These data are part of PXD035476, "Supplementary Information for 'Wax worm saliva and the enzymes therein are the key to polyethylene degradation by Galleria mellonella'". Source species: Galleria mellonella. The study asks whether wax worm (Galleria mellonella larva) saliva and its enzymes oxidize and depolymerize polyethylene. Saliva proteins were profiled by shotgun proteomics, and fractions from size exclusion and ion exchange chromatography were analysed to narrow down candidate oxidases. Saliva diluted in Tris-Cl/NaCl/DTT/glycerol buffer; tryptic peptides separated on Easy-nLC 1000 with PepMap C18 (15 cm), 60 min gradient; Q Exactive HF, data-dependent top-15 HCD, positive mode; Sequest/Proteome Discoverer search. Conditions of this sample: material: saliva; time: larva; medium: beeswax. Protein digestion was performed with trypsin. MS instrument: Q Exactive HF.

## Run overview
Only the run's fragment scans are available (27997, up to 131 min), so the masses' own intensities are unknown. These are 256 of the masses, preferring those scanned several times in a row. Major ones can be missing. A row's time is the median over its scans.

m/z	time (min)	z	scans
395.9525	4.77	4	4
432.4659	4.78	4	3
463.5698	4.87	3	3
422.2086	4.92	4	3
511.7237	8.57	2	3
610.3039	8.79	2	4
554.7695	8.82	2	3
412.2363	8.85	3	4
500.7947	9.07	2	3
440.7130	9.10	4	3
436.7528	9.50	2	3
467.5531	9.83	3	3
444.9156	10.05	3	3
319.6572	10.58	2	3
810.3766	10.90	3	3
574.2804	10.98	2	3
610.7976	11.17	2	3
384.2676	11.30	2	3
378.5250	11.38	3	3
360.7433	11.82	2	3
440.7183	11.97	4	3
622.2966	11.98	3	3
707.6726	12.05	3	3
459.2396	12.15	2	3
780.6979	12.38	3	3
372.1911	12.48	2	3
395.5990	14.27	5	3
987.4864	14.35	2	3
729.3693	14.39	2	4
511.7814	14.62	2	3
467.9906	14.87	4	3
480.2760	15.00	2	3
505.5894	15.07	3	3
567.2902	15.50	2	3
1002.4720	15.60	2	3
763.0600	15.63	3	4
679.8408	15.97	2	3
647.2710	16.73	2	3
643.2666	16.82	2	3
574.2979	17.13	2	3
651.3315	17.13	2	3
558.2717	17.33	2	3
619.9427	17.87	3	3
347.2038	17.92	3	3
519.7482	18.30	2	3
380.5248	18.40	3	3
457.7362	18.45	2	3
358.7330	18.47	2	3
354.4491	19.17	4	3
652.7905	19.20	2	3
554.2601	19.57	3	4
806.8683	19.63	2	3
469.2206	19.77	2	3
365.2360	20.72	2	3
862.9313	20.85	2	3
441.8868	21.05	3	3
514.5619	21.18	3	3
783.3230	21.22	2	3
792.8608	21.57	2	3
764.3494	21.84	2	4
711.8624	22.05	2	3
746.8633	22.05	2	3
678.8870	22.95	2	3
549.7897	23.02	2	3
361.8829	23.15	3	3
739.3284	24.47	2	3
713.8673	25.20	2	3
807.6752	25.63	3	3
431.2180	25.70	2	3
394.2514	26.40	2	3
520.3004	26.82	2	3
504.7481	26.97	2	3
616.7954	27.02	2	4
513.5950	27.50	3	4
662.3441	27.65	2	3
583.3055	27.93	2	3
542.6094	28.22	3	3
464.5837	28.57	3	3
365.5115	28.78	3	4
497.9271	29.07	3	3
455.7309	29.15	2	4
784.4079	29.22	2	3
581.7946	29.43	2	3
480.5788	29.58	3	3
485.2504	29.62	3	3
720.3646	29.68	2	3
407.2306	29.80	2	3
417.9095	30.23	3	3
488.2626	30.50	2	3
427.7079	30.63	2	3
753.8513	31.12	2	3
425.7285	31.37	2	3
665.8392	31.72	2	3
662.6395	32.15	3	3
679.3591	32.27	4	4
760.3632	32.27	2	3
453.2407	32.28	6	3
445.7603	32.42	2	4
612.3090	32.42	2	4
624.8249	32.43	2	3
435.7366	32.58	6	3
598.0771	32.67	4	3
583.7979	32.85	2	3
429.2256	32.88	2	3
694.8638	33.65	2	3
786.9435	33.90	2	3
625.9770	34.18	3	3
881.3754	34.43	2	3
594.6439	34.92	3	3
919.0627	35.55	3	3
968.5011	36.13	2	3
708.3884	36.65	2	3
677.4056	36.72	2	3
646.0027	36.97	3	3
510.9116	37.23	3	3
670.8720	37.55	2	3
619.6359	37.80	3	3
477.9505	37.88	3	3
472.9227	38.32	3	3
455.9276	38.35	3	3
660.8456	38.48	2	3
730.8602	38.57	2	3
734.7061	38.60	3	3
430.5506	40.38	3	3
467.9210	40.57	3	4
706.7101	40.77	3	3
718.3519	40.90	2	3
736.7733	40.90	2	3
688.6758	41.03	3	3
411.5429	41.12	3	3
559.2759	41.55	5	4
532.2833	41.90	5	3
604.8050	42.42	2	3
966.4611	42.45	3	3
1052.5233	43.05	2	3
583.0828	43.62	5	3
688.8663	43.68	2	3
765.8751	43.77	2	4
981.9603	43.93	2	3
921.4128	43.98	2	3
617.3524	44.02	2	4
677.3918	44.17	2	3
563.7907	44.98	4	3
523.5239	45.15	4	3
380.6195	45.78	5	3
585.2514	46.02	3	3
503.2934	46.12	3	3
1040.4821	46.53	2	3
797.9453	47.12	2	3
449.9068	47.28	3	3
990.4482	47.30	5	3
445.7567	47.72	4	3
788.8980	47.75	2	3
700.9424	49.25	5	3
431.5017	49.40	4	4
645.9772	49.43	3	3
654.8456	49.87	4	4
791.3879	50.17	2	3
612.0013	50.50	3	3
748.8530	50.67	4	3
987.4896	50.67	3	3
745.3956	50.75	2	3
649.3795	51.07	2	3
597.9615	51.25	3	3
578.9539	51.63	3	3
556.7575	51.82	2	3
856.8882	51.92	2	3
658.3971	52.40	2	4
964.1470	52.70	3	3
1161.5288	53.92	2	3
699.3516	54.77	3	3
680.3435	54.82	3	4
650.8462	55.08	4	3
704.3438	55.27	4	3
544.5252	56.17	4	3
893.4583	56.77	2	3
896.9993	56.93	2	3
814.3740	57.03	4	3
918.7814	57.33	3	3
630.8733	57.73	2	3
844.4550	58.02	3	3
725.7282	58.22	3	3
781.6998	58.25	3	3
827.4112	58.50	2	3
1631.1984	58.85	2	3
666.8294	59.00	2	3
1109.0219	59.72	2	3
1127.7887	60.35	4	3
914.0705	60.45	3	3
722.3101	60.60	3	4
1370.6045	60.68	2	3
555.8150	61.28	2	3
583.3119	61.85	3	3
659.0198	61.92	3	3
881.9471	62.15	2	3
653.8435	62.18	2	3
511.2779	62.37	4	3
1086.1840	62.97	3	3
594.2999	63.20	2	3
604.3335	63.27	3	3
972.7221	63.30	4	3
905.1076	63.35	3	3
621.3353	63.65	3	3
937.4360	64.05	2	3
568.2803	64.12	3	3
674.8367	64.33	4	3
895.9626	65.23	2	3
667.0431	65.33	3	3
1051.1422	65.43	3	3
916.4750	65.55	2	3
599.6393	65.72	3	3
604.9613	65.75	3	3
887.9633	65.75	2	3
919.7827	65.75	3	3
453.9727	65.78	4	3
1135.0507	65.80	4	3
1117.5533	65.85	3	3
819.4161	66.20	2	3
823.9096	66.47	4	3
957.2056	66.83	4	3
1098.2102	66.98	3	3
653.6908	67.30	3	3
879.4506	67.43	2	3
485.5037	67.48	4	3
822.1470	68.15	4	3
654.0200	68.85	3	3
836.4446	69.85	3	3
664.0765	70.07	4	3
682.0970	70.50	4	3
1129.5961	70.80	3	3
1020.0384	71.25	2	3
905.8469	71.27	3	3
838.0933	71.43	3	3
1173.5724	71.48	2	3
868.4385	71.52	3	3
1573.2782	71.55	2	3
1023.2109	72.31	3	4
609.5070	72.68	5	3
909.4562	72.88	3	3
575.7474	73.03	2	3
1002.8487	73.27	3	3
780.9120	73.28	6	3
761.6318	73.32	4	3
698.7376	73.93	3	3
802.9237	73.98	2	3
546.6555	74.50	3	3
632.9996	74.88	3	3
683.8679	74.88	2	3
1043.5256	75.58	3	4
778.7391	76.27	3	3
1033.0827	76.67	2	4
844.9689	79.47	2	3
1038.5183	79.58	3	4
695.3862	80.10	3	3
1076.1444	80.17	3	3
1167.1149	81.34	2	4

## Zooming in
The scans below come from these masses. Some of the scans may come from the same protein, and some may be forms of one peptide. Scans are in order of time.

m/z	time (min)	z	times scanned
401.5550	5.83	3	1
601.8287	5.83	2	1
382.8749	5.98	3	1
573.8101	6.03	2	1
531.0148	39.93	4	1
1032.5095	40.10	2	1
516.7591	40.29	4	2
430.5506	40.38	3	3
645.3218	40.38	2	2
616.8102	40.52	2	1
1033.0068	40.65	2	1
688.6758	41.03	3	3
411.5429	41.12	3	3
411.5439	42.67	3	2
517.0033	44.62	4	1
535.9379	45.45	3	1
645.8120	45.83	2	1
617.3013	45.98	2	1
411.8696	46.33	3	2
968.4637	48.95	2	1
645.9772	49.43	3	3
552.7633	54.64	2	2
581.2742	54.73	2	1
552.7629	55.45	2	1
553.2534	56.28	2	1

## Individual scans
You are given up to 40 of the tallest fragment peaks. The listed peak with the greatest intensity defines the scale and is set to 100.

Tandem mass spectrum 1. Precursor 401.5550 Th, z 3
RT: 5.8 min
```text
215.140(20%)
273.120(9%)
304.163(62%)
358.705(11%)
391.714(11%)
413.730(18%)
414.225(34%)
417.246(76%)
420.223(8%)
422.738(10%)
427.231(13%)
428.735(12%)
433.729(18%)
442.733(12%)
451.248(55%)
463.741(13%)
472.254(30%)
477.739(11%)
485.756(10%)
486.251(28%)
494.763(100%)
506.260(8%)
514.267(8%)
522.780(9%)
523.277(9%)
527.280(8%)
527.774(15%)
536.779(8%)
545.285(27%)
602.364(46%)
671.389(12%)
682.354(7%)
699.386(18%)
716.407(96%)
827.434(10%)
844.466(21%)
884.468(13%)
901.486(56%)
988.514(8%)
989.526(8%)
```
Candidate: LTSGQNK(+57.02)IER
Probability correct: 0.90
Other possibilities: n/a
What each peak is: b2 215.140, int SGQ 273.120, y2 304.163, y5^2 358.705, y6-H2O^2 413.730, y6-NH3^2 414.225, y3 417.246, y6^2 422.738, y7-NH3^2 442.733, y7^2 451.248, y8-H2O^2 485.756, y8-NH3^2 486.251, y8^2 494.763, b9-NH3^2 506.260, y9-NH3^2 536.779, y9^2 545.285, y4 602.364, y5-NH3 699.386, y5 716.407, y6-NH3 827.434, y6 844.466, y7-NH3 884.468, y7 901.486, y8 988.514

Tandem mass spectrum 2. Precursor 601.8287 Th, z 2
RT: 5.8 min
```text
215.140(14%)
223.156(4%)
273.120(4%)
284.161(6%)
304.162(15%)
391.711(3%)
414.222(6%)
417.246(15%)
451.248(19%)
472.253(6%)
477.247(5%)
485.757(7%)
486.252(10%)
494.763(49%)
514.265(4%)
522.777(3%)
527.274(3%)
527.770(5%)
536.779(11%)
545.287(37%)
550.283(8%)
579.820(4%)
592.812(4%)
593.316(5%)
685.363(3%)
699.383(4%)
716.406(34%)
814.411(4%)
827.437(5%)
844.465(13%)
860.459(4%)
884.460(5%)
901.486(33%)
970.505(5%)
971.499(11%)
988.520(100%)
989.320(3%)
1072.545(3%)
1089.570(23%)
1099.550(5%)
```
Same neutral mass as scan 1, in a different charge state and at about the same time. Recurring here: that scan's y3, y5, y6, y7, y7^2, y8, y8^2 and y9^2.
Candidate: LTSGQNK(+57.02)IER
Probability correct: 0.75
Other possibilities: n/a
What each peak is: b2 215.140, int SGQ 273.120, b3-H2O 284.161, y2 304.162, y6-NH3^2 414.222, y3 417.246, y7^2 451.248, y8-H2O^2 485.757, y8-NH3^2 486.252, y8^2 494.763, y9-NH3^2 536.779, y9^2 545.287, precursor-NH3^2 593.316, y5-NH3 699.383, y5 716.406, y6-NH3 827.437, y6 844.465, y7-NH3 884.460, y7 901.486, y8-H2O 970.505, y8-NH3 971.499, y8 988.520, y9-NH3 1072.545, y9 1089.570

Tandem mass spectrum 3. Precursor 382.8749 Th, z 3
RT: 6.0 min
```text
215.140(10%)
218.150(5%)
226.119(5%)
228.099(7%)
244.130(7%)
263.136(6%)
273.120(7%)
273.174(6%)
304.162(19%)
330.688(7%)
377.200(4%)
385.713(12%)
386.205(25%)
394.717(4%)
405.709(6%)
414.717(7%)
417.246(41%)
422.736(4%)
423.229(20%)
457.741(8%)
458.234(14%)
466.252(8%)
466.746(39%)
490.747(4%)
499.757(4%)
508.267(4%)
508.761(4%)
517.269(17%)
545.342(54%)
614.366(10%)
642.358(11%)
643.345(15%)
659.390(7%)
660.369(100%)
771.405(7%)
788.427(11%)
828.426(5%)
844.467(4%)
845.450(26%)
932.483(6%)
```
Relative to scan 1, the neutral mass is about 56.04 Da lighter. Recurring here: scan 1's b2, y2 and y3. Moved by the same mass, divided by the ion's charge: scan 1's y5 to 660.369, y5^2 to 330.688, y6 to 788.427, y6^2 to 394.717, y7 to 845.450.
Candidate: LTSGQN(+0.98)KIER
Probability correct: 0.99
Other possibilities: n/a
What each peak is: b2 215.140, int N(+0.98)K 244.130, int SGQ 273.120, y4^2 273.174, y2 304.162, y5^2 330.688, precursor-NH3^3 377.200, y6-H2O^2 385.713, y6-NH3^2 386.205, y6^2 394.717, y7-NH3^2 414.717, y3 417.246, y7^2 423.229, y8-H2O^2 457.741, y8-NH3^2 458.234, y8^2 466.746, y9-H2O^2 508.267, y9^2 517.269, y4 545.342, y5-H2O 642.358, y5-NH3 643.345, y5 660.369, y6-NH3 771.405, y6 788.427, y7-NH3 828.426, y7 845.450, y8 932.483

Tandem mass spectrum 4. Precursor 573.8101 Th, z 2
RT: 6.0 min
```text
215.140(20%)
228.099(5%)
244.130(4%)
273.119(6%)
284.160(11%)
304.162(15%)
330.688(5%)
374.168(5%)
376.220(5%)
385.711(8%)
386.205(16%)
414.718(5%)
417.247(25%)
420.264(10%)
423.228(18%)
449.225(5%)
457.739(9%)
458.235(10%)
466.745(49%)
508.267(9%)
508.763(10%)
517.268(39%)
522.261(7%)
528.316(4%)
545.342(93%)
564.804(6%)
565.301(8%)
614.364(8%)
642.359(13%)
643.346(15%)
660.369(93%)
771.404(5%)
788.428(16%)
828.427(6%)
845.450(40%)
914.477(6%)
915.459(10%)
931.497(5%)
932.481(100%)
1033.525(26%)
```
Same neutral mass as scan 3, in a different charge state and at about the same time. Shared peaks include scan 3's y5, y5^2, y6, y7, y7^2, y8, y8^2 and y9^2.
Candidate: LTSGQN(+0.98)KIER
Probability correct: 0.99
Other possibilities: n/a
What each peak is: b2 215.140, int N(+0.98)K 244.130, int SGQ 273.119, b3-H2O 284.160, y2 304.162, y5^2 330.688, int TSGQ 374.168, y6-H2O^2 385.711, y6-NH3^2 386.205, y7-NH3^2 414.718, y3 417.247, y7^2 423.228, y8-H2O^2 457.739, y8-NH3^2 458.235, y8^2 466.745, y9-H2O^2 508.267, y9^2 517.268, y4-NH3 528.316, y4 545.342, precursor-H2O^2 564.804, precursor-NH3^2 565.301, y5-H2O 642.359, y5-NH3 643.346, y5 660.369, y6-NH3 771.404, y6 788.428, y7-NH3 828.427, y7 845.450, y8-H2O 914.477, y8-NH3 915.459, y8 932.481, y9 1033.525

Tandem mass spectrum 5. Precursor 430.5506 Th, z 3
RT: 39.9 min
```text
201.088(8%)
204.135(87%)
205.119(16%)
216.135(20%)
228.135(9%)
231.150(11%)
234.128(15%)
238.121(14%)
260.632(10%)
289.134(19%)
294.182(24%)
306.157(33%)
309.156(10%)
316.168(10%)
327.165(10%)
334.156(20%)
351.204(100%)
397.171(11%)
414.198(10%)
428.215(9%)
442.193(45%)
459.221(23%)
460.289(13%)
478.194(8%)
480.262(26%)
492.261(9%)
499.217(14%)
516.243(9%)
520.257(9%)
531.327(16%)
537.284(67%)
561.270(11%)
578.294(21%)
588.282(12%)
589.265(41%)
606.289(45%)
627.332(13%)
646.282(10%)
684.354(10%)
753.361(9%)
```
Candidate: no peptide assigned

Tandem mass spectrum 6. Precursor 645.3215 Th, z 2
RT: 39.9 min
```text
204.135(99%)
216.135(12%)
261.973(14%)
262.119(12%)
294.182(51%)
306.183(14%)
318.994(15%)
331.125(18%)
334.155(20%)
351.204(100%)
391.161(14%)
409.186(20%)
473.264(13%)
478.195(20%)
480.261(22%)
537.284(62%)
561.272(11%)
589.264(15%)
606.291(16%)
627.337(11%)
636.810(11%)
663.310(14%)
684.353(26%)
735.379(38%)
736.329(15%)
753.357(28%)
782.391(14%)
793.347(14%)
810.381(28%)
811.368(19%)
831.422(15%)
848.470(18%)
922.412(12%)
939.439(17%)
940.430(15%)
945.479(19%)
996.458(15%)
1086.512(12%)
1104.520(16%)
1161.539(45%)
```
Candidate: unidentified

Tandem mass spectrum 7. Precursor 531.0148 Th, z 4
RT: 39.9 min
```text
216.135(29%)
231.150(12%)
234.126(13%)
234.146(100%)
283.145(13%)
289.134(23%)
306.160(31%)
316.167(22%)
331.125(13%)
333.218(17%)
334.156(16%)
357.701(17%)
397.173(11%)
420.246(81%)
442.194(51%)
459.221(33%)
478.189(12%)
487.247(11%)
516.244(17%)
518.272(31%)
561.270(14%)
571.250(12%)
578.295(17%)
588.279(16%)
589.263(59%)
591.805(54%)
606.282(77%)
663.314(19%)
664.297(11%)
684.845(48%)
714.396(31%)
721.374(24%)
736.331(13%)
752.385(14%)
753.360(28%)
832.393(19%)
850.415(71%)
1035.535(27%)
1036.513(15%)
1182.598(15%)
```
Candidate: KSENFFWFK(+57.02)EDSVSVSK
Probability correct: 0.90
Other possibilities: n/a
What each peak is: b2 216.135, y2 234.146, int FW-CO 306.160, int SEN 331.125, y3 333.218, int FW 334.156, y4 420.246, b4-NH3 442.194, b4 459.221, y9^2 518.272, b5-H2O 588.279, b5-NH3 589.263, y10^2 591.805, y11^2 684.845, y7 721.374, b6-NH3 736.331, b6 753.360, y8 850.415, y9 1035.535, y10 1182.598

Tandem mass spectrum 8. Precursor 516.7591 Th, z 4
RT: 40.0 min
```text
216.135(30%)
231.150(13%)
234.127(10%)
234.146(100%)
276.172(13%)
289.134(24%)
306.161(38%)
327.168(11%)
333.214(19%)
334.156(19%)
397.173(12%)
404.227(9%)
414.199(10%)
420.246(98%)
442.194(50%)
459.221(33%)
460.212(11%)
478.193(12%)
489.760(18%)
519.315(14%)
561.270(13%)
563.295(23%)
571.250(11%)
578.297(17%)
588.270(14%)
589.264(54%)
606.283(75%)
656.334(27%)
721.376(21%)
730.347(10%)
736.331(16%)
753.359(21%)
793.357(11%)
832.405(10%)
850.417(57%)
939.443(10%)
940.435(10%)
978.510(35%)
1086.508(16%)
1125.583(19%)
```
Relative to scan 7, this peptide measures about 57.02 Da lighter. Shared peaks include that scan's b2, b4, b6, y2, y3, y4, y7 and y8. Moved by the same mass, divided by the ion's charge: that scan's y9 to 978.510, y9^2 to 489.760, y10 to 1125.583, y10^2 to 563.295, y11^2 to 656.334.
Candidate: KSENFFWFKEDSVSVSK
Probability correct: 0.99
Other possibilities: n/a
What each peak is: b2 216.135, y2 234.146, int FK 276.172, int FW-CO 306.161, b3-H2O 327.168, y3 333.214, int FW 334.156, y4 420.246, b4-NH3 442.194, b4 459.221, int SENF 478.193, y9^2 489.760, y5 519.315, y10^2 563.295, b5-NH3 589.264, y11^2 656.334, y7 721.376, b6-NH3 736.331, b6 753.359, y8-H2O 832.405, y8 850.417, b7 939.443, y9 978.510, b8 1086.508, y10 1125.583

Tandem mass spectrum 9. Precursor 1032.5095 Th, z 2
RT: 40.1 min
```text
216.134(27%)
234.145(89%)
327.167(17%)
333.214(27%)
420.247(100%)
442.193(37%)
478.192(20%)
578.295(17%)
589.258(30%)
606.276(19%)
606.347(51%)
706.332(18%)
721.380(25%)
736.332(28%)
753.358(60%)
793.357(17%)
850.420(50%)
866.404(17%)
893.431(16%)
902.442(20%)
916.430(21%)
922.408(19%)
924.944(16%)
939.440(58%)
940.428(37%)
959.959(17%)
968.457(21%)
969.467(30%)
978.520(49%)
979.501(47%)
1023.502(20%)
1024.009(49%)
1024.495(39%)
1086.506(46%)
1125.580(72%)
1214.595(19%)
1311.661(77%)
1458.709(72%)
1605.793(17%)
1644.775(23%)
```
Same neutral mass as scan 8, in a different charge state and at about the same time. Recurring here: scan 8's b8, y2, y3, y4, y7, y8, y9 and y10.
Candidate: KSENFFWFKEDSVSVSK
Probability correct: 0.99
Other possibilities: n/a
What each peak is: b2 216.134, y2 234.145, b3-H2O 327.167, y3 333.214, y4 420.247, b4-NH3 442.193, int SENF 478.192, b5-NH3 589.258, y6 606.347, y7 721.380, b6-NH3 736.332, b6 753.358, y8 850.420, b14^2 866.404, y15-NH3^2 916.430, b7-NH3 922.408, y15^2 924.944, b7 939.440, y16-NH3^2 959.959, y16^2 968.457, y9 978.520, precursor-H2O^2 1023.502, b8 1086.506, y10 1125.580, b9 1214.595, y11 1311.661, y13 1605.793, b13 1644.775

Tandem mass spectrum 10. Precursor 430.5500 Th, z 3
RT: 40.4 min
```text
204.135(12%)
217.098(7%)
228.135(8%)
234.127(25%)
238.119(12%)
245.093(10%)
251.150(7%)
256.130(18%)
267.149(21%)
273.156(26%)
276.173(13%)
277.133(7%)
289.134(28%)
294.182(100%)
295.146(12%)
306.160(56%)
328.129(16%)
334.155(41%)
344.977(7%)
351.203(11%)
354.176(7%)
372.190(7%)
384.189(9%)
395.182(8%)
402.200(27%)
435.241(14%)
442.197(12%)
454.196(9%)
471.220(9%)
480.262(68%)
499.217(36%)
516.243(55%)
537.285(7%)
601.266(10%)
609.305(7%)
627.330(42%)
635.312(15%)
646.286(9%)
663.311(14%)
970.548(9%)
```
Candidate: (+57.02)-KSENFFWFK
Probability correct: 0.55
Other possibilities: K(+57.02)SENFFWFK - 0.20
The fragments leave the site open.
What each peak is for the first candidate: b2-NH3 256.130, int FF-CO 267.149, b2 273.156, y2-H2O 276.173, y2 294.182, int FF 295.146, int FW-CO 306.160, int FW 334.155, b3-H2O 384.189, b3 402.200, y3 480.262, b4-NH3 499.217, b4 516.243, y4 627.330, a5 635.312, b5-NH3 646.286, b5 663.311

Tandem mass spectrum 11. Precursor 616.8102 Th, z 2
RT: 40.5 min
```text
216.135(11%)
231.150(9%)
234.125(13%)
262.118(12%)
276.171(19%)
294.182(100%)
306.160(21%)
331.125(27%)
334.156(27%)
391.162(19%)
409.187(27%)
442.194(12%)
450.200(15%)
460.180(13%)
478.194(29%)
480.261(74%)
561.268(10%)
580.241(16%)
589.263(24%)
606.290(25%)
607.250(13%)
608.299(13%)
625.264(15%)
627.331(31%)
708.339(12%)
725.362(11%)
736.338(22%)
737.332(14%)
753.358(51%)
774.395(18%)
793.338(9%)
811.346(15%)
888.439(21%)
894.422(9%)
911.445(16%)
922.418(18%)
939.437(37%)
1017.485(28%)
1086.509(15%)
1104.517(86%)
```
Relative to scan 9, this peptide measures about 831.40 Da lighter. Shared peaks include that scan's b2, b6, b7 and b8. Shifted by that mass: scan 9's y10 to 294.182 (y2 here), y11 to 480.261 (y3 here), y13 to 774.395 (y5 here).
Candidate: KSENFFWFK
Probability correct: 0.99
Other possibilities: n/a
What each peak is: b2 216.135, int NF-CO 234.125, int NF 262.118, y2-H2O 276.171, y2 294.182, int FW-CO 306.160, int SEN 331.125, int FW 334.156, int ENF 391.162, int NFF 409.187, b4-NH3 442.194, int SENF 478.194, y3 480.261, b5-NH3 589.263, b5 606.290, precursor-NH3^2 608.299, y4 627.331, a6 725.362, b6-NH3 736.338, b6 753.358, y5 774.395, y6 888.439, a7 911.445, b7-NH3 922.418, b7 939.437, y7 1017.485, b8 1086.509, y8 1104.517

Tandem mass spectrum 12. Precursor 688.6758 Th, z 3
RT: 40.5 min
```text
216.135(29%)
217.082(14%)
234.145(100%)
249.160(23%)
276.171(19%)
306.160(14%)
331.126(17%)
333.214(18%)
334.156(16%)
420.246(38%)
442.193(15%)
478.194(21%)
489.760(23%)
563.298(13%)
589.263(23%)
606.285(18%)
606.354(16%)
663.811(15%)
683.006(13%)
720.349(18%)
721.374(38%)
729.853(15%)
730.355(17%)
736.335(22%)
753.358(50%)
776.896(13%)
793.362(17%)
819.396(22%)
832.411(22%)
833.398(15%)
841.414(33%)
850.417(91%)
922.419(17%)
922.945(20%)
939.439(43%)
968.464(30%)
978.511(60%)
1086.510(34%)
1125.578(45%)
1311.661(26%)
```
The same neutral mass as scan 9, in a different charge state and at about the same time. Shared peaks include that scan's y3, y4, y7, y8, y9, y10, y11 and y16^2.
Candidate: KSENFFWFKEDSVSVSK
Probability correct: 0.99
Other possibilities: n/a
What each peak is: b2 216.135, int SE 217.082, y2 234.145, int FK 276.171, int FW-CO 306.160, int SEN 331.126, y3 333.214, int FW 334.156, y4 420.246, b4-NH3 442.193, int SENF 478.194, y9^2 489.760, y10^2 563.298, b5-NH3 589.263, b5 606.285, b10-NH3^2 663.811, precursor-NH3^3 683.006, y7 721.374, b6-NH3 736.335, b6 753.358, y8-H2O 832.411, y8-NH3 833.398, y8 850.417, b7-NH3 922.419, b7 939.439, y16^2 968.464, y9 978.511, b8 1086.510, y10 1125.578, y11 1311.661

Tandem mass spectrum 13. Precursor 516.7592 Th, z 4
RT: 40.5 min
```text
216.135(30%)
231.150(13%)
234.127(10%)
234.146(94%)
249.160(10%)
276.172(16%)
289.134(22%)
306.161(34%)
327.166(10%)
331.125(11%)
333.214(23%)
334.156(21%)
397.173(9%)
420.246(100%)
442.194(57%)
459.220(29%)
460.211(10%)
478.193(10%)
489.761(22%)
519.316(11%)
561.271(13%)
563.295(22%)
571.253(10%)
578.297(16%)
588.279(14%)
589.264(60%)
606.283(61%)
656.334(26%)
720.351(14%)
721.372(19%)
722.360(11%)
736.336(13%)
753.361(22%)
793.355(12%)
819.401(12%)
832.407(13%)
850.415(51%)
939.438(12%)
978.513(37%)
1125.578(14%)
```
The same precursor as scan 8. Recurring here: scan 8's y5, y7, y8, y9, y9^2, y10, y10^2 and y11^2.
Candidate: KSENFFWFKEDSVSVSK
Probability correct: 0.99
Other possibilities: n/a
What each peak is: b2 216.135, y2 234.146, int FK 276.172, int FW-CO 306.161, b3-H2O 327.166, int SEN 331.125, y3 333.214, int FW 334.156, y4 420.246, b4-NH3 442.194, b4 459.220, int SENF 478.193, y9^2 489.761, y5 519.316, y10^2 563.295, b5-H2O 588.279, b5-NH3 589.264, y11^2 656.334, y7 721.372, b6-NH3 736.336, b6 753.361, y8-H2O 832.407, y8 850.415, b7 939.438, y9 978.513, y10 1125.578

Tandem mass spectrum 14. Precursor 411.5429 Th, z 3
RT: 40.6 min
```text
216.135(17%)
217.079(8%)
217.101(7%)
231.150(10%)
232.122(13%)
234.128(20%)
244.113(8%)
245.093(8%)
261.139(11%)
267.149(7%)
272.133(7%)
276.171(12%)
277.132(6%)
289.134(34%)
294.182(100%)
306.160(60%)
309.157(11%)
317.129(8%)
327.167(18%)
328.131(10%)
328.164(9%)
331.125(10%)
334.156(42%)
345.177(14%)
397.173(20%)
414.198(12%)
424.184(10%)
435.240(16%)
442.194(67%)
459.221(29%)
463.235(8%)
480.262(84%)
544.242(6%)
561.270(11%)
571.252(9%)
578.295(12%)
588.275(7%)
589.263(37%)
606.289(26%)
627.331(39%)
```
The same neutral mass as scan 11, at another charge and at about the same time. The peaks in common include that scan's b2, b5, y2, y3 and y4.
Candidate: KSENFFWFK
Probability correct: 0.99
Other possibilities: n/a
What each peak is: b2 216.135, y3-NH3^2 232.122, y2-H2O 276.171, y2 294.182, int FW-CO 306.160, b3-H2O 327.167, int SEN 331.125, int FW 334.156, b3 345.177, b4-NH3 442.194, b4 459.221, y3-NH3 463.235, y3 480.262, a5 578.295, b5-H2O 588.275, b5-NH3 589.263, b5 606.289, y4 627.331

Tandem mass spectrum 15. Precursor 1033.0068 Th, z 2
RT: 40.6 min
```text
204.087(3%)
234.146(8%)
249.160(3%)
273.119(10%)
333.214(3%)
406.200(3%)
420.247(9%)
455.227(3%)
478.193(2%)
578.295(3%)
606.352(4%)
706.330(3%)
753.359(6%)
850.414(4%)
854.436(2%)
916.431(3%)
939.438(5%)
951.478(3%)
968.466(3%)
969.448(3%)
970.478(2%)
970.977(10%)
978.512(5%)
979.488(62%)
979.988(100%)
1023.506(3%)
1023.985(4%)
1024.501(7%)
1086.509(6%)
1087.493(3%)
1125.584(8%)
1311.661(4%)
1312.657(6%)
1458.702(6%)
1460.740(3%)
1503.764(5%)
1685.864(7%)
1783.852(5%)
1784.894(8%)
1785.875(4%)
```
Candidate: KSENFFWFKEDSVSVSK with an M+1 precursor
Probability correct: 0.99
Other possibilities: n/a
What each peak is: y2 234.146, y3 333.214, y4 420.247, int SENF 478.193, y6 606.352, b6 753.359, y8 850.414, y15-NH3^2 916.431, b7 939.438, y16^2 968.466, y9 978.512, precursor-H2O^2 1023.506, b8 1086.509, y10 1125.584, y11 1311.661, y11+i 1312.657

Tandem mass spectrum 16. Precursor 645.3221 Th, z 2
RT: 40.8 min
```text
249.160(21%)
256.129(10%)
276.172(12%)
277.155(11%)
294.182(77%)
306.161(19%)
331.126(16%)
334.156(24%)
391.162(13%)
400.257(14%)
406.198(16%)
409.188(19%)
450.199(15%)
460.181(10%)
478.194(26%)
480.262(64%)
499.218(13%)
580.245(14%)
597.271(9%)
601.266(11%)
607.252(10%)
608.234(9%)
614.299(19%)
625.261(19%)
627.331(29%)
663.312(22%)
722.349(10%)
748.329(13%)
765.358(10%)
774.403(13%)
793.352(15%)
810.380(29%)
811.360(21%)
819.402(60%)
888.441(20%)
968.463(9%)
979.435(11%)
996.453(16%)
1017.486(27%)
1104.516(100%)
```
Compared with scan 14, the neutral mass is about 57.02 Da heavier. Shared peaks include scan 14's y2, y3 and y4. Moved by the same mass: that scan's b5 to 663.312.
Candidate: (+57.02)-KSENFFWFK
Probability correct: 0.75
Other possibilities: K(+57.02)SENFFWFK - 0.15
The fragments leave the site open.
What each peak is for the first candidate: b2-NH3 256.129, y2-H2O 276.172, y2-NH3 277.155, y2 294.182, int FW-CO 306.161, int SEN 331.126, int FW 334.156, int ENF 391.162, int NFF 409.188, int SENF 478.194, y3 480.262, b4-NH3 499.218, y4 627.331, b5 663.312, y5 774.403, b6-NH3 793.352, b6 810.380, y6 888.441, a7 968.463, b7-NH3 979.435, b7 996.453, y7 1017.486, y8 1104.516

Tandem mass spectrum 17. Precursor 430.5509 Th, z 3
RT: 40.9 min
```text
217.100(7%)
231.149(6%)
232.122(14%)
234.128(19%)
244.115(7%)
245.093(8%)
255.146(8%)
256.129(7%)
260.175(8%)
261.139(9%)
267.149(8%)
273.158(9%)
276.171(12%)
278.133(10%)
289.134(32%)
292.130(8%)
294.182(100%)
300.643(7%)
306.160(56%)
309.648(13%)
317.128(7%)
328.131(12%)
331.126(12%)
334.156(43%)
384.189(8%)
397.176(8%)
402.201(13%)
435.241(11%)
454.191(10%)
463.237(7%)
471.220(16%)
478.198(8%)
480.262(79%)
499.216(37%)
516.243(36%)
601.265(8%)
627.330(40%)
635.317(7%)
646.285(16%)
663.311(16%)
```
Against scan 14, this peptide measures about 57.02 Da heavier. Shared peaks include that scan's y2, y3 and y4. Moved by the same mass: scan 14's b2 to 273.158, b3 to 402.201, b4 to 516.243, b5 to 663.311.
Candidate: (+57.02)-KSENFFWFK
Probability correct: 0.60
Other possibilities: K(+57.02)SENFFWFK - 0.15
The fragments leave the site open.
What each peak is for the first candidate: y3-NH3^2 232.122, b2-H2O 255.146, b2-NH3 256.129, b2 273.158, y2-H2O 276.171, y2 294.182, int FW-CO 306.160, int SEN 331.126, int FW 334.156, b3-H2O 384.189, b3 402.201, y3-NH3 463.237, int SENF 478.198, y3 480.262, b4-NH3 499.216, b4 516.243, y4 627.330, a5 635.317, b5-NH3 646.285, b5 663.311

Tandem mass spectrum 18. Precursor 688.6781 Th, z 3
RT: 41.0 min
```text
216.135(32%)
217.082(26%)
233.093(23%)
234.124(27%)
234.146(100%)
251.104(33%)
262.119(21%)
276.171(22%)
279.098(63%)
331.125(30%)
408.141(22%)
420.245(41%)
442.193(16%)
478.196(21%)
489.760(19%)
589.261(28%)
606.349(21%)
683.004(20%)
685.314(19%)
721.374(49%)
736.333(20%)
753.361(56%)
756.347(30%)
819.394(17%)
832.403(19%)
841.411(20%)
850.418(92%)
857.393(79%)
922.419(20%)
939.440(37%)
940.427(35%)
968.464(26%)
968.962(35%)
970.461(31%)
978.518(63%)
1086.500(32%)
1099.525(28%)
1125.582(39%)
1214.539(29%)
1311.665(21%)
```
The same neutral mass as scan 13, in a different charge state and at about the same time. Recurring here: that scan's b7, y2, y4, y7, y8, y9, y9^2 and y10.
Candidate: KSENFFWFKEDSVSVSK
Probability correct: 0.99
Other possibilities: n/a
What each peak is: b2 216.135, int SE 217.082, int NF-CO 234.124, y2 234.146, int NF 262.119, int FK 276.171, int SEN 331.125, y4 420.245, b4-NH3 442.193, int SENF 478.196, y9^2 489.760, b5-NH3 589.261, y6 606.349, precursor-NH3^3 683.004, y7 721.374, b6-NH3 736.333, b6 753.361, y8-H2O 832.403, y8 850.418, b14-H2O^2 857.393, b7-NH3 922.419, b7 939.440, y16^2 968.464, y16^2+i 968.962, y9 978.518, b8 1086.500, y10 1125.582, y11 1311.665

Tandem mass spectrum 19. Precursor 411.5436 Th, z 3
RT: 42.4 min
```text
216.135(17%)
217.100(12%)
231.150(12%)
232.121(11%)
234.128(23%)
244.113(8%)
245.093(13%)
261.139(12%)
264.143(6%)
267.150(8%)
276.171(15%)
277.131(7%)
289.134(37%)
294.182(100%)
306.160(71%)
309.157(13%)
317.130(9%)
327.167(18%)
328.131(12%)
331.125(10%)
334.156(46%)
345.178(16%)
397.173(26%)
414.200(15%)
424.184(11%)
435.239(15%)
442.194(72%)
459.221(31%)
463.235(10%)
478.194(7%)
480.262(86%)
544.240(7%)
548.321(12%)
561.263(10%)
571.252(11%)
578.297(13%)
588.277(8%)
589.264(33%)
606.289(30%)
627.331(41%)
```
The same precursor as scan 14, but 2 min later. Recurring here: scan 14's b2, b3, b4, b5, y2, y3 and y4.
Candidate: KSENFFWFK
Probability correct: 0.99
Other possibilities: n/a
What each peak is: b2 216.135, y3-NH3^2 232.121, y2-H2O 276.171, y2 294.182, int FW-CO 306.160, b3-H2O 327.167, int SEN 331.125, int FW 334.156, b3 345.178, b4-NH3 442.194, b4 459.221, y3-NH3 463.235, int SENF 478.194, y3 480.262, a5 578.297, b5-H2O 588.277, b5-NH3 589.264, b5 606.289, y4 627.331

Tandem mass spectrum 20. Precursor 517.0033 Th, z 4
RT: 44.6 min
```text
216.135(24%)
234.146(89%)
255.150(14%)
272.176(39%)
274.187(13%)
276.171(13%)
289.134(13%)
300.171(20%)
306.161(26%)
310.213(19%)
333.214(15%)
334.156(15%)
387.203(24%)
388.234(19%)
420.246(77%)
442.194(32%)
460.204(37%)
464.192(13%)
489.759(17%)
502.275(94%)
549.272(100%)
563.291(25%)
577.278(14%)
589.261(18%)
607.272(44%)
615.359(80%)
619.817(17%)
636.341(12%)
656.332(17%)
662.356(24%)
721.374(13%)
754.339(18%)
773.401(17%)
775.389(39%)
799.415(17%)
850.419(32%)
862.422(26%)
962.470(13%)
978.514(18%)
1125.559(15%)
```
Relative to scan 18, the neutral mass is about 0.97 Da heavier. Shared peaks include scan 18's b2, y2, y4, y7, y8, y9 and y9^2. Moved by the same mass: scan 18's b6 to 754.339.
Candidate: KSEN(+0.98)FFWFKEDSVSVSK
Probability correct: 0.95
Other possibilities: n/a
What each peak is: b2 216.135, y2 234.146, int FK 276.171, int FW-CO 306.161, y3 333.214, int FW 334.156, y4 420.246, b4-H2O 442.194, b4 460.204, y9^2 489.759, y10^2 563.291, b5-H2O 589.261, b5 607.272, y11^2 656.332, y7 721.374, b6 754.339, y8 850.419, y9 978.514

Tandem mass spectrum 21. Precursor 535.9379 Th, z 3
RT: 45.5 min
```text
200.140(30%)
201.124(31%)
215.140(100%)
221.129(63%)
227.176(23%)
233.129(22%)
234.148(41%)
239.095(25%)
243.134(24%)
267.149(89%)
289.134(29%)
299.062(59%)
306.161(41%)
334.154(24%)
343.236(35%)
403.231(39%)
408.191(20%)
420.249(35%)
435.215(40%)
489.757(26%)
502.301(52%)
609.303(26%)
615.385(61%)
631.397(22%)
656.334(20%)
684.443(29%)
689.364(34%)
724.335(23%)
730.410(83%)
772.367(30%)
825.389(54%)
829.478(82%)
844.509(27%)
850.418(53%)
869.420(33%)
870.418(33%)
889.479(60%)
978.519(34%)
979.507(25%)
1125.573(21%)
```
Relative to scan 9, the neutral mass is about 458.21 Da lighter. Shared peaks include scan 9's y2, y4, y8, y9 and y10.
Candidate: FFWFKEDSVSVSK
Probability correct: 0.99
Other possibilities: n/a
What each peak is: y2 234.148, a2 267.149, y4 420.249, y9^2 489.757, y11^2 656.334, y8 850.418, y9 978.519, y10 1125.573

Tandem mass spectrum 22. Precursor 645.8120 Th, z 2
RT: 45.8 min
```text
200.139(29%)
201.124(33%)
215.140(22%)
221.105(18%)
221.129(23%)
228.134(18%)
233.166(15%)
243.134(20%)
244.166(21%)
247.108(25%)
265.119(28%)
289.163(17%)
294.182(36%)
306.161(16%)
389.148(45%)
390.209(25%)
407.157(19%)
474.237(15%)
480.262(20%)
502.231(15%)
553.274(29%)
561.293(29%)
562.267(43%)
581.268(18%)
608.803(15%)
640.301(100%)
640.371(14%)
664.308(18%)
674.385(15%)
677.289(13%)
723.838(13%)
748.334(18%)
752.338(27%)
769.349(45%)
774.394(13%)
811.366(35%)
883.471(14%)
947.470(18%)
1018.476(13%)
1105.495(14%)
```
Candidate: K(+58.01)SENFFWFK
Probability correct: 0.25
Other possibilities: n/a
What each peak is: y2 294.182, y3 480.262, y5 774.394, b6 811.366

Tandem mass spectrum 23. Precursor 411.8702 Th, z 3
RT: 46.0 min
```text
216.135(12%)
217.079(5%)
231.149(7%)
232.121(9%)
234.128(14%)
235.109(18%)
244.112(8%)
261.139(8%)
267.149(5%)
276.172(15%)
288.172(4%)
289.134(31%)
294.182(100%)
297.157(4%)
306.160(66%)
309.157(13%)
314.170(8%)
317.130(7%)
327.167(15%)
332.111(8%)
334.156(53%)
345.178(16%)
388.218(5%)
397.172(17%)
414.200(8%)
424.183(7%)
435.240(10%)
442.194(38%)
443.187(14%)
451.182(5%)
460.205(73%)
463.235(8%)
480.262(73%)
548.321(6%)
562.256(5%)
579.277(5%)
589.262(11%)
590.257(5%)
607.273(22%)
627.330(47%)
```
Compared with scan 19, the neutral mass is about 0.98 Da heavier. Recurring here: scan 19's b2, b3, y2, y3 and y4. Moved by the same mass: scan 19's b4 to 460.205, b5 to 607.273.
Candidate: KSEN(+0.98)FFWFK
Probability correct: 0.98
Other possibilities: n/a
What each peak is: b2 216.135, y3-NH3^2 232.121, y2-H2O 276.172, y2 294.182, int FW-CO 306.160, y4^2 314.170, b3-H2O 327.167, int SEN(+0.98) 332.111, int FW 334.156, b3 345.178, b4-H2O 442.194, b4 460.205, y3-NH3 463.235, y3 480.262, a5 579.277, b5-H2O 589.262, b5 607.273, y4 627.330

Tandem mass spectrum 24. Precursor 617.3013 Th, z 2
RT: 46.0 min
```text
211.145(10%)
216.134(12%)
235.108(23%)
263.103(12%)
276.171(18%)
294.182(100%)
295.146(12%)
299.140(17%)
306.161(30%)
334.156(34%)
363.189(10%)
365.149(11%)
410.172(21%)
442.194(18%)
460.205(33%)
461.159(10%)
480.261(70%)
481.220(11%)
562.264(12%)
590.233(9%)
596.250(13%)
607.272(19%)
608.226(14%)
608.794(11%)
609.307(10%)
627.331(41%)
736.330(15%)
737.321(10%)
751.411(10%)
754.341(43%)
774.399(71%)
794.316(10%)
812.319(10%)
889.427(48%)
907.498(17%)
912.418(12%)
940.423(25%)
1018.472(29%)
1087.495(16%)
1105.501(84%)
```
Same neutral mass as scan 23, in a different charge state and at about the same time. The peaks in common include that scan's b2, b4, b5, y2, y3 and y4.
Candidate: KSEN(+0.98)FFWFK
Probability correct: 0.99
Other possibilities: n/a
What each peak is: b2 216.134, int N(+0.98)F-CO 235.108, int N(+0.98)F 263.103, y2-H2O 276.171, y2 294.182, int FF 295.146, int FW-CO 306.161, int FW 334.156, int N(+0.98)FF 410.172, b4-H2O 442.194, b4 460.205, y3 480.261, int N(+0.98)FFW 596.250, b5 607.272, precursor-NH3^2 608.794, y4 627.331, b6-H2O 736.330, b6-NH3 737.321, b6 754.341, y5 774.399, y6 889.427, b7 940.423, y7 1018.472, b8 1087.495, y8 1105.501

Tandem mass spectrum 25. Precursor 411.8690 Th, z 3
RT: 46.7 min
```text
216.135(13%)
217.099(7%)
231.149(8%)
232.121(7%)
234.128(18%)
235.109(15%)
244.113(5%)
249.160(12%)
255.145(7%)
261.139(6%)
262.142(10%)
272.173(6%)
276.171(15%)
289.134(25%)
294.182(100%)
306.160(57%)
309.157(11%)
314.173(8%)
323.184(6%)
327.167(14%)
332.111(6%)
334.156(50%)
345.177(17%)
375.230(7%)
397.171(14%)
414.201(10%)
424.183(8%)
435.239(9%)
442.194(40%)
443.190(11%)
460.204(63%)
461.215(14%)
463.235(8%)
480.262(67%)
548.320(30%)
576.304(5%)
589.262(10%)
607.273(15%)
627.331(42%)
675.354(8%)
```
Same neutral mass as scan 24, at another charge. Shared peaks include that scan's b2, b4, b5, y2, y3 and y4.
Candidate: KSEN(+0.98)FFWFK
Probability correct: 0.98
Other possibilities: n/a
What each peak is: b2 216.135, y3-NH3^2 232.121, y2-H2O 276.171, y2 294.182, int FW-CO 306.160, y4^2 314.173, b3-H2O 327.167, int SEN(+0.98) 332.111, int FW 334.156, b3 345.177, b4-H2O 442.194, b4 460.204, y3-NH3 463.235, y3 480.262, b5-H2O 589.262, b5 607.273, y4 627.331

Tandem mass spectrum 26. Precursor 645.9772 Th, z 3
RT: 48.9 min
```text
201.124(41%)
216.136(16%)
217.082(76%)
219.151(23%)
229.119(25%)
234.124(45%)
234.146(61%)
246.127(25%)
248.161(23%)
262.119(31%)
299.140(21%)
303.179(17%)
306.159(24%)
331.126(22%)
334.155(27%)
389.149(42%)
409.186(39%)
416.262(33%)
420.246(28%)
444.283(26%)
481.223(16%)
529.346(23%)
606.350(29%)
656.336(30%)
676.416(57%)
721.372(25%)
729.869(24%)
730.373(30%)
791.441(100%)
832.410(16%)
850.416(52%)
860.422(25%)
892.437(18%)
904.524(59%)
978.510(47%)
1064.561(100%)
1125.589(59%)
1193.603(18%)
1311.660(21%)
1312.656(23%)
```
Relative to scan 9, the neutral mass is about 128.09 Da lighter. Shared peaks include scan 9's y2, y4, y6, y7, y8, y9, y10 and y11.
Candidate: SENFFWFKEDSVSVSK
Probability correct: 0.99
Other possibilities: n/a
What each peak is: y2-H2O 216.136, b2 217.082, y2 234.146, b3 331.126, int NFF 409.186, y4 420.246, int FFW 481.223, y6 606.350, y11^2 656.336, y7 721.372, y12^2 729.869, y12^2+i 730.373, y8-H2O 832.410, y8 850.416, y14^2 860.422, y9 978.510, y10 1125.589, y11 1311.660, y11+i 1312.656
Likely also present: VEC(+57.02)LDFILQR, charge 2, m/z 646.84; its peaks: b2 229.119, y2 303.179, b3 389.149, y3 416.262, y4 529.346, y5 676.416, y6 791.441, y7 904.524, y8 1064.561, y9 1193.603

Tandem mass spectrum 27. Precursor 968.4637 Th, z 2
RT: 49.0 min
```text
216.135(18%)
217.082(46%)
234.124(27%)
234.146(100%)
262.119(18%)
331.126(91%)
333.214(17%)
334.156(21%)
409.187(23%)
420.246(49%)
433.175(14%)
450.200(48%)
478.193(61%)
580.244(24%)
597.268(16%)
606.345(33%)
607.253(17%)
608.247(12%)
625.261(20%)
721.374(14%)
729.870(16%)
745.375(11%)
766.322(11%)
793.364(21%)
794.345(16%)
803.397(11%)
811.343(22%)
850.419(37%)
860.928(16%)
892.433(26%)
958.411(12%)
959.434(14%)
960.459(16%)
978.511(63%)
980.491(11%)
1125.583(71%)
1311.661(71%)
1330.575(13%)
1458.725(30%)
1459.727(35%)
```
The same neutral mass as scan 26, in a different charge state and at about the same time. The peaks in common include that scan's y4, y6, y7, y8, y9, y10, y11 and y12^2.
Candidate: SENFFWFKEDSVSVSK
Probability correct: 0.99
Other possibilities: n/a
What each peak is: y2-H2O 216.135, b2 217.082, int NF-CO 234.124, y2 234.146, int NF 262.119, b3 331.126, y3 333.214, int FW 334.156, int NFF 409.187, y4 420.246, a4 450.200, b4 478.193, a5 597.268, y6 606.345, b5-H2O 607.253, b5 625.261, y7 721.374, y12^2 729.870, y13^2 803.397, b6 811.343, y8 850.419, b7 958.411, y9 978.511, y10 1125.583, y11 1311.661, b10 1330.575, y12 1458.725, y12+i 1459.727

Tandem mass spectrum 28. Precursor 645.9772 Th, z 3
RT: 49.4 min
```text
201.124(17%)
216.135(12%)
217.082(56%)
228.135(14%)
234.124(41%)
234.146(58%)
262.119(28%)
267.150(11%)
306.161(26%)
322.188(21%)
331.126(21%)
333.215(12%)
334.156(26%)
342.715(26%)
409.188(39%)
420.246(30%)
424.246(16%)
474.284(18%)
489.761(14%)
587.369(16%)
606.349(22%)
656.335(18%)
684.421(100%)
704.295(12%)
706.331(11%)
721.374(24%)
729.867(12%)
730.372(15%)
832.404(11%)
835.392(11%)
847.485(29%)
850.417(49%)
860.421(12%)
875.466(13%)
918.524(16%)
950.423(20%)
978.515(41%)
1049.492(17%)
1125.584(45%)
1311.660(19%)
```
Same precursor as scan 26. The peaks in common include scan 26's y7, y8, y9, y10, y11, y11^2, y12^2 and y14^2.
Candidate: SENFFWFKEDSVSVSK
Probability correct: 0.99
Other possibilities: n/a
What each peak is: y2-H2O 216.135, b2 217.082, int NF-CO 234.124, y2 234.146, int NF 262.119, int FW-CO 306.161, b3 331.126, y3 333.215, int FW 334.156, int NFF 409.188, y4 420.246, y9^2 489.761, y6 606.349, y11^2 656.335, y7 721.374, y12^2 729.867, y12^2+i 730.372, y8-H2O 832.404, y8 850.417, y14^2 860.421, y9 978.515, y10 1125.584, y11 1311.660

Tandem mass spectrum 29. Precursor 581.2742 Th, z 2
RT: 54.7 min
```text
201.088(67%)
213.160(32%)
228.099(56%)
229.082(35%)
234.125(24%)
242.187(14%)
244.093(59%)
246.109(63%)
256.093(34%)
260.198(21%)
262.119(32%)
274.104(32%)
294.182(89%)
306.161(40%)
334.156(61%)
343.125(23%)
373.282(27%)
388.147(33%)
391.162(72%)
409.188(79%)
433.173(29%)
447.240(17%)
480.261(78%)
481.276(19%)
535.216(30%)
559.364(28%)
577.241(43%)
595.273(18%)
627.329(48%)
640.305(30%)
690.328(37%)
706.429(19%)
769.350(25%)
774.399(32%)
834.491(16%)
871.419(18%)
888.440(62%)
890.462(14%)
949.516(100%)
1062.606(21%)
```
Against scan 11, the neutral mass is about 71.07 Da lighter. Shared peaks include scan 11's y2, y3, y4, y5 and y6. Moved by the same mass: that scan's b5 to 535.216 (b4 here).
Candidate: (+57.02)-SENFFWFK
Probability correct: 0.55
Other possibilities: SE(+57.02)NFFWFK - 0.20
The fragments leave the site open.
What each peak is for the first candidate: a2 246.109, b2-H2O 256.093, b2 274.104, y2 294.182, b3 388.147, int ENF 391.162, int NFF 409.188, y3 480.261, b4 535.216, y4 627.329, y5 774.399, y6-NH3 871.419, y6 888.440

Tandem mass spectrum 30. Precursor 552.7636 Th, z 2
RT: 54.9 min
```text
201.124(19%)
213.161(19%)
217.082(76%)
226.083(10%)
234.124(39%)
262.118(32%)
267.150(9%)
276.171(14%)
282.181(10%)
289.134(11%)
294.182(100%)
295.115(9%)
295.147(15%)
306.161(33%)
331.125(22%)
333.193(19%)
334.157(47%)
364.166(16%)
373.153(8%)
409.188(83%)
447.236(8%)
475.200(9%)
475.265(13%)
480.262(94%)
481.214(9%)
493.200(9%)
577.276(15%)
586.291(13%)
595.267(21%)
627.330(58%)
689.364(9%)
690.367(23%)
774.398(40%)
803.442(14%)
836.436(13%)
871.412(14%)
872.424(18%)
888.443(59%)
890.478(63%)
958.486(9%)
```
Compared with scan 11, this peptide measures about 128.09 Da lighter. Shared peaks include that scan's y2, y3, y4, y5 and y6.
Candidate: SENFFWFK
Probability correct: 0.99
Other possibilities: n/a
What each peak is: b2 217.082, int NF-CO 234.124, int NF 262.118, int FF-CO 267.150, y2-H2O 276.171, y2 294.182, int FF 295.147, int FW-CO 306.161, b3 331.125, int FW 334.157, int NFF 409.188, y3 480.262, int NFFW 595.267, y4 627.330, y5 774.398, y6-NH3 871.412, y6 888.443

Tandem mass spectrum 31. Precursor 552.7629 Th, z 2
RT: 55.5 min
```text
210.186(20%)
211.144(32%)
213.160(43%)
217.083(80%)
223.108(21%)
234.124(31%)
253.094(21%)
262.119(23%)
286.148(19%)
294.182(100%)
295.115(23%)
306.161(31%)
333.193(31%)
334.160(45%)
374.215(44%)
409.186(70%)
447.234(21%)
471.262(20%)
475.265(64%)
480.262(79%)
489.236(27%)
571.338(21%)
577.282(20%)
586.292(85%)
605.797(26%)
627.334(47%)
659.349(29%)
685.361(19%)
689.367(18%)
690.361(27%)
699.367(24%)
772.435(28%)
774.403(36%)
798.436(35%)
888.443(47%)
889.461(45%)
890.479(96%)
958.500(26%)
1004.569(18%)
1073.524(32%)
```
The same precursor as scan 30. The peaks in common include that scan's b2, y2, y3, y4, y5 and y6.
Candidate: SENFFWFK
Probability correct: 0.99
Other possibilities: n/a
What each peak is: b2 217.083, y2 294.182, int NFF 409.186, y3 480.262, y4 627.334, y5 774.403, y6 888.443

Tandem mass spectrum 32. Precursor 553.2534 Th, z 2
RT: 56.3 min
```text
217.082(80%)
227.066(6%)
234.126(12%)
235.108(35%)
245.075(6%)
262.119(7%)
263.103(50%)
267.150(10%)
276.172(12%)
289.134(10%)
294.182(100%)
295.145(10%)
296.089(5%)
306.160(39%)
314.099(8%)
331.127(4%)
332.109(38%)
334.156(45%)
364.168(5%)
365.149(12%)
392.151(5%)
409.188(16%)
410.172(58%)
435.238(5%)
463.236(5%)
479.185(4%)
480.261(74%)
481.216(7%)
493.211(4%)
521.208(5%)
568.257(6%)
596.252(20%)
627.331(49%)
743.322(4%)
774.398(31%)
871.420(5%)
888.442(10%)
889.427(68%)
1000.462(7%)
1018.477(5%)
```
Compared with scan 30, this peptide measures about 0.98 Da heavier. Shared peaks include scan 30's b2, y2, y3, y4 and y5. Shifted by that mass: scan 30's b3 to 332.109, y6 to 889.427.
Candidate: SEN(+0.98)FFWFK
Probability correct: 0.99
Other possibilities: n/a
What each peak is: b2 217.082, int EN(+0.98)-H2O 227.066, int N(+0.98)F-CO 235.108, int EN(+0.98) 245.075, int N(+0.98)F 263.103, int FF-CO 267.150, y2-H2O 276.172, y2 294.182, int FF 295.145, int FW-CO 306.160, b3-H2O 314.099, b3 332.109, int FW 334.156, int N(+0.98)FF 410.172, y3-NH3 463.236, y3 480.261, int N(+0.98)FFW 596.252, y4 627.331, y5 774.398, y6 889.427, y7-H2O 1000.462, y7 1018.477

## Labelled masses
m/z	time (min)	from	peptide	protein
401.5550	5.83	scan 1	LTSGQNK(+57.02)IER	Arylphorin-like (A0ABM3N0F0)
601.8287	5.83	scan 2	LTSGQNK(+57.02)IER (uncertain)	Arylphorin-like (A0ABM3N0F0), if the peptide is right
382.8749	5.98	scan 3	LTSGQN(+0.98)KIER	Arylphorin-like (A0ABM3N0F0)
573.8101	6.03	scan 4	LTSGQN(+0.98)KIER	Arylphorin-like (A0ABM3N0F0)
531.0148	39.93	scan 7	KSENFFWFK(+57.02)EDSVSVSK	Arylphorin-like (A0ABM3N0F0)
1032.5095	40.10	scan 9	KSENFFWFKEDSVSVSK	Arylphorin-like (A0ABM3N0F0)
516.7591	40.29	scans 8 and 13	KSENFFWFKEDSVSVSK	Arylphorin-like (A0ABM3N0F0)
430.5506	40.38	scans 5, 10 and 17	(+57.02)-KSENFFWFK (uncertain)	Arylphorin-like (A0ABM3N0F0), if the peptide is right
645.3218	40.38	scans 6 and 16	(+57.02)-KSENFFWFK (site uncertain)	Arylphorin-like (A0ABM3N0F0)
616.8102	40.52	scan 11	KSENFFWFK	Arylphorin-like (A0ABM3N0F0)
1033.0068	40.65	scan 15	KSENFFWFKEDSVSVSK with an M+1 precursor	Arylphorin-like (A0ABM3N0F0)
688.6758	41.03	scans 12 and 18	KSENFFWFKEDSVSVSK	Arylphorin-like (A0ABM3N0F0)
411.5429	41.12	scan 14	KSENFFWFK	Arylphorin-like (A0ABM3N0F0)
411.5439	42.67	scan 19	KSENFFWFK	Arylphorin-like (A0ABM3N0F0)
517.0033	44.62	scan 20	KSEN(+0.98)FFWFKEDSVSVSK	Arylphorin-like (A0ABM3N0F0)
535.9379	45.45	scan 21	FFWFKEDSVSVSK	Arylphorin-like (A0ABM3N0F0)
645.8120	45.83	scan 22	K(+58.01)SENFFWFK (only a guess)	Arylphorin-like (A0ABM3N0F0), if the peptide is right
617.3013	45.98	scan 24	KSEN(+0.98)FFWFK	Arylphorin-like (A0ABM3N0F0)
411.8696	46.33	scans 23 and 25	KSEN(+0.98)FFWFK	Arylphorin-like (A0ABM3N0F0)
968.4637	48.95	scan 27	SENFFWFKEDSVSVSK	Arylphorin-like (A0ABM3N0F0)
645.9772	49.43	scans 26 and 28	SENFFWFKEDSVSVSK	Arylphorin-like (A0ABM3N0F0)
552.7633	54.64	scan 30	SENFFWFK	Arylphorin-like (A0ABM3N0F0)
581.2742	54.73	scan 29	(+57.02)-SENFFWFK (uncertain)	Arylphorin-like (A0ABM3N0F0), if the peptide is right
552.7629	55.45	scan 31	SENFFWFK	Arylphorin-like (A0ABM3N0F0)
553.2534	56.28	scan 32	SEN(+0.98)FFWFK	Arylphorin-like (A0ABM3N0F0)

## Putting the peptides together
- Scans 1, 3, 4, 7, 8, 9, 11, 12, 13, 14, 15, 16, 18, 19, 20, 21, 23, 24, 25, 26, 27, 28, 30, 31 and 32: 6 peptides of Arylphorin-like (LOC113516215, A0ABM3N0F0). These scans cover residues 560-586 of its 700 residues. Scans 2, 10, 17, 22 and 29 may belong here too.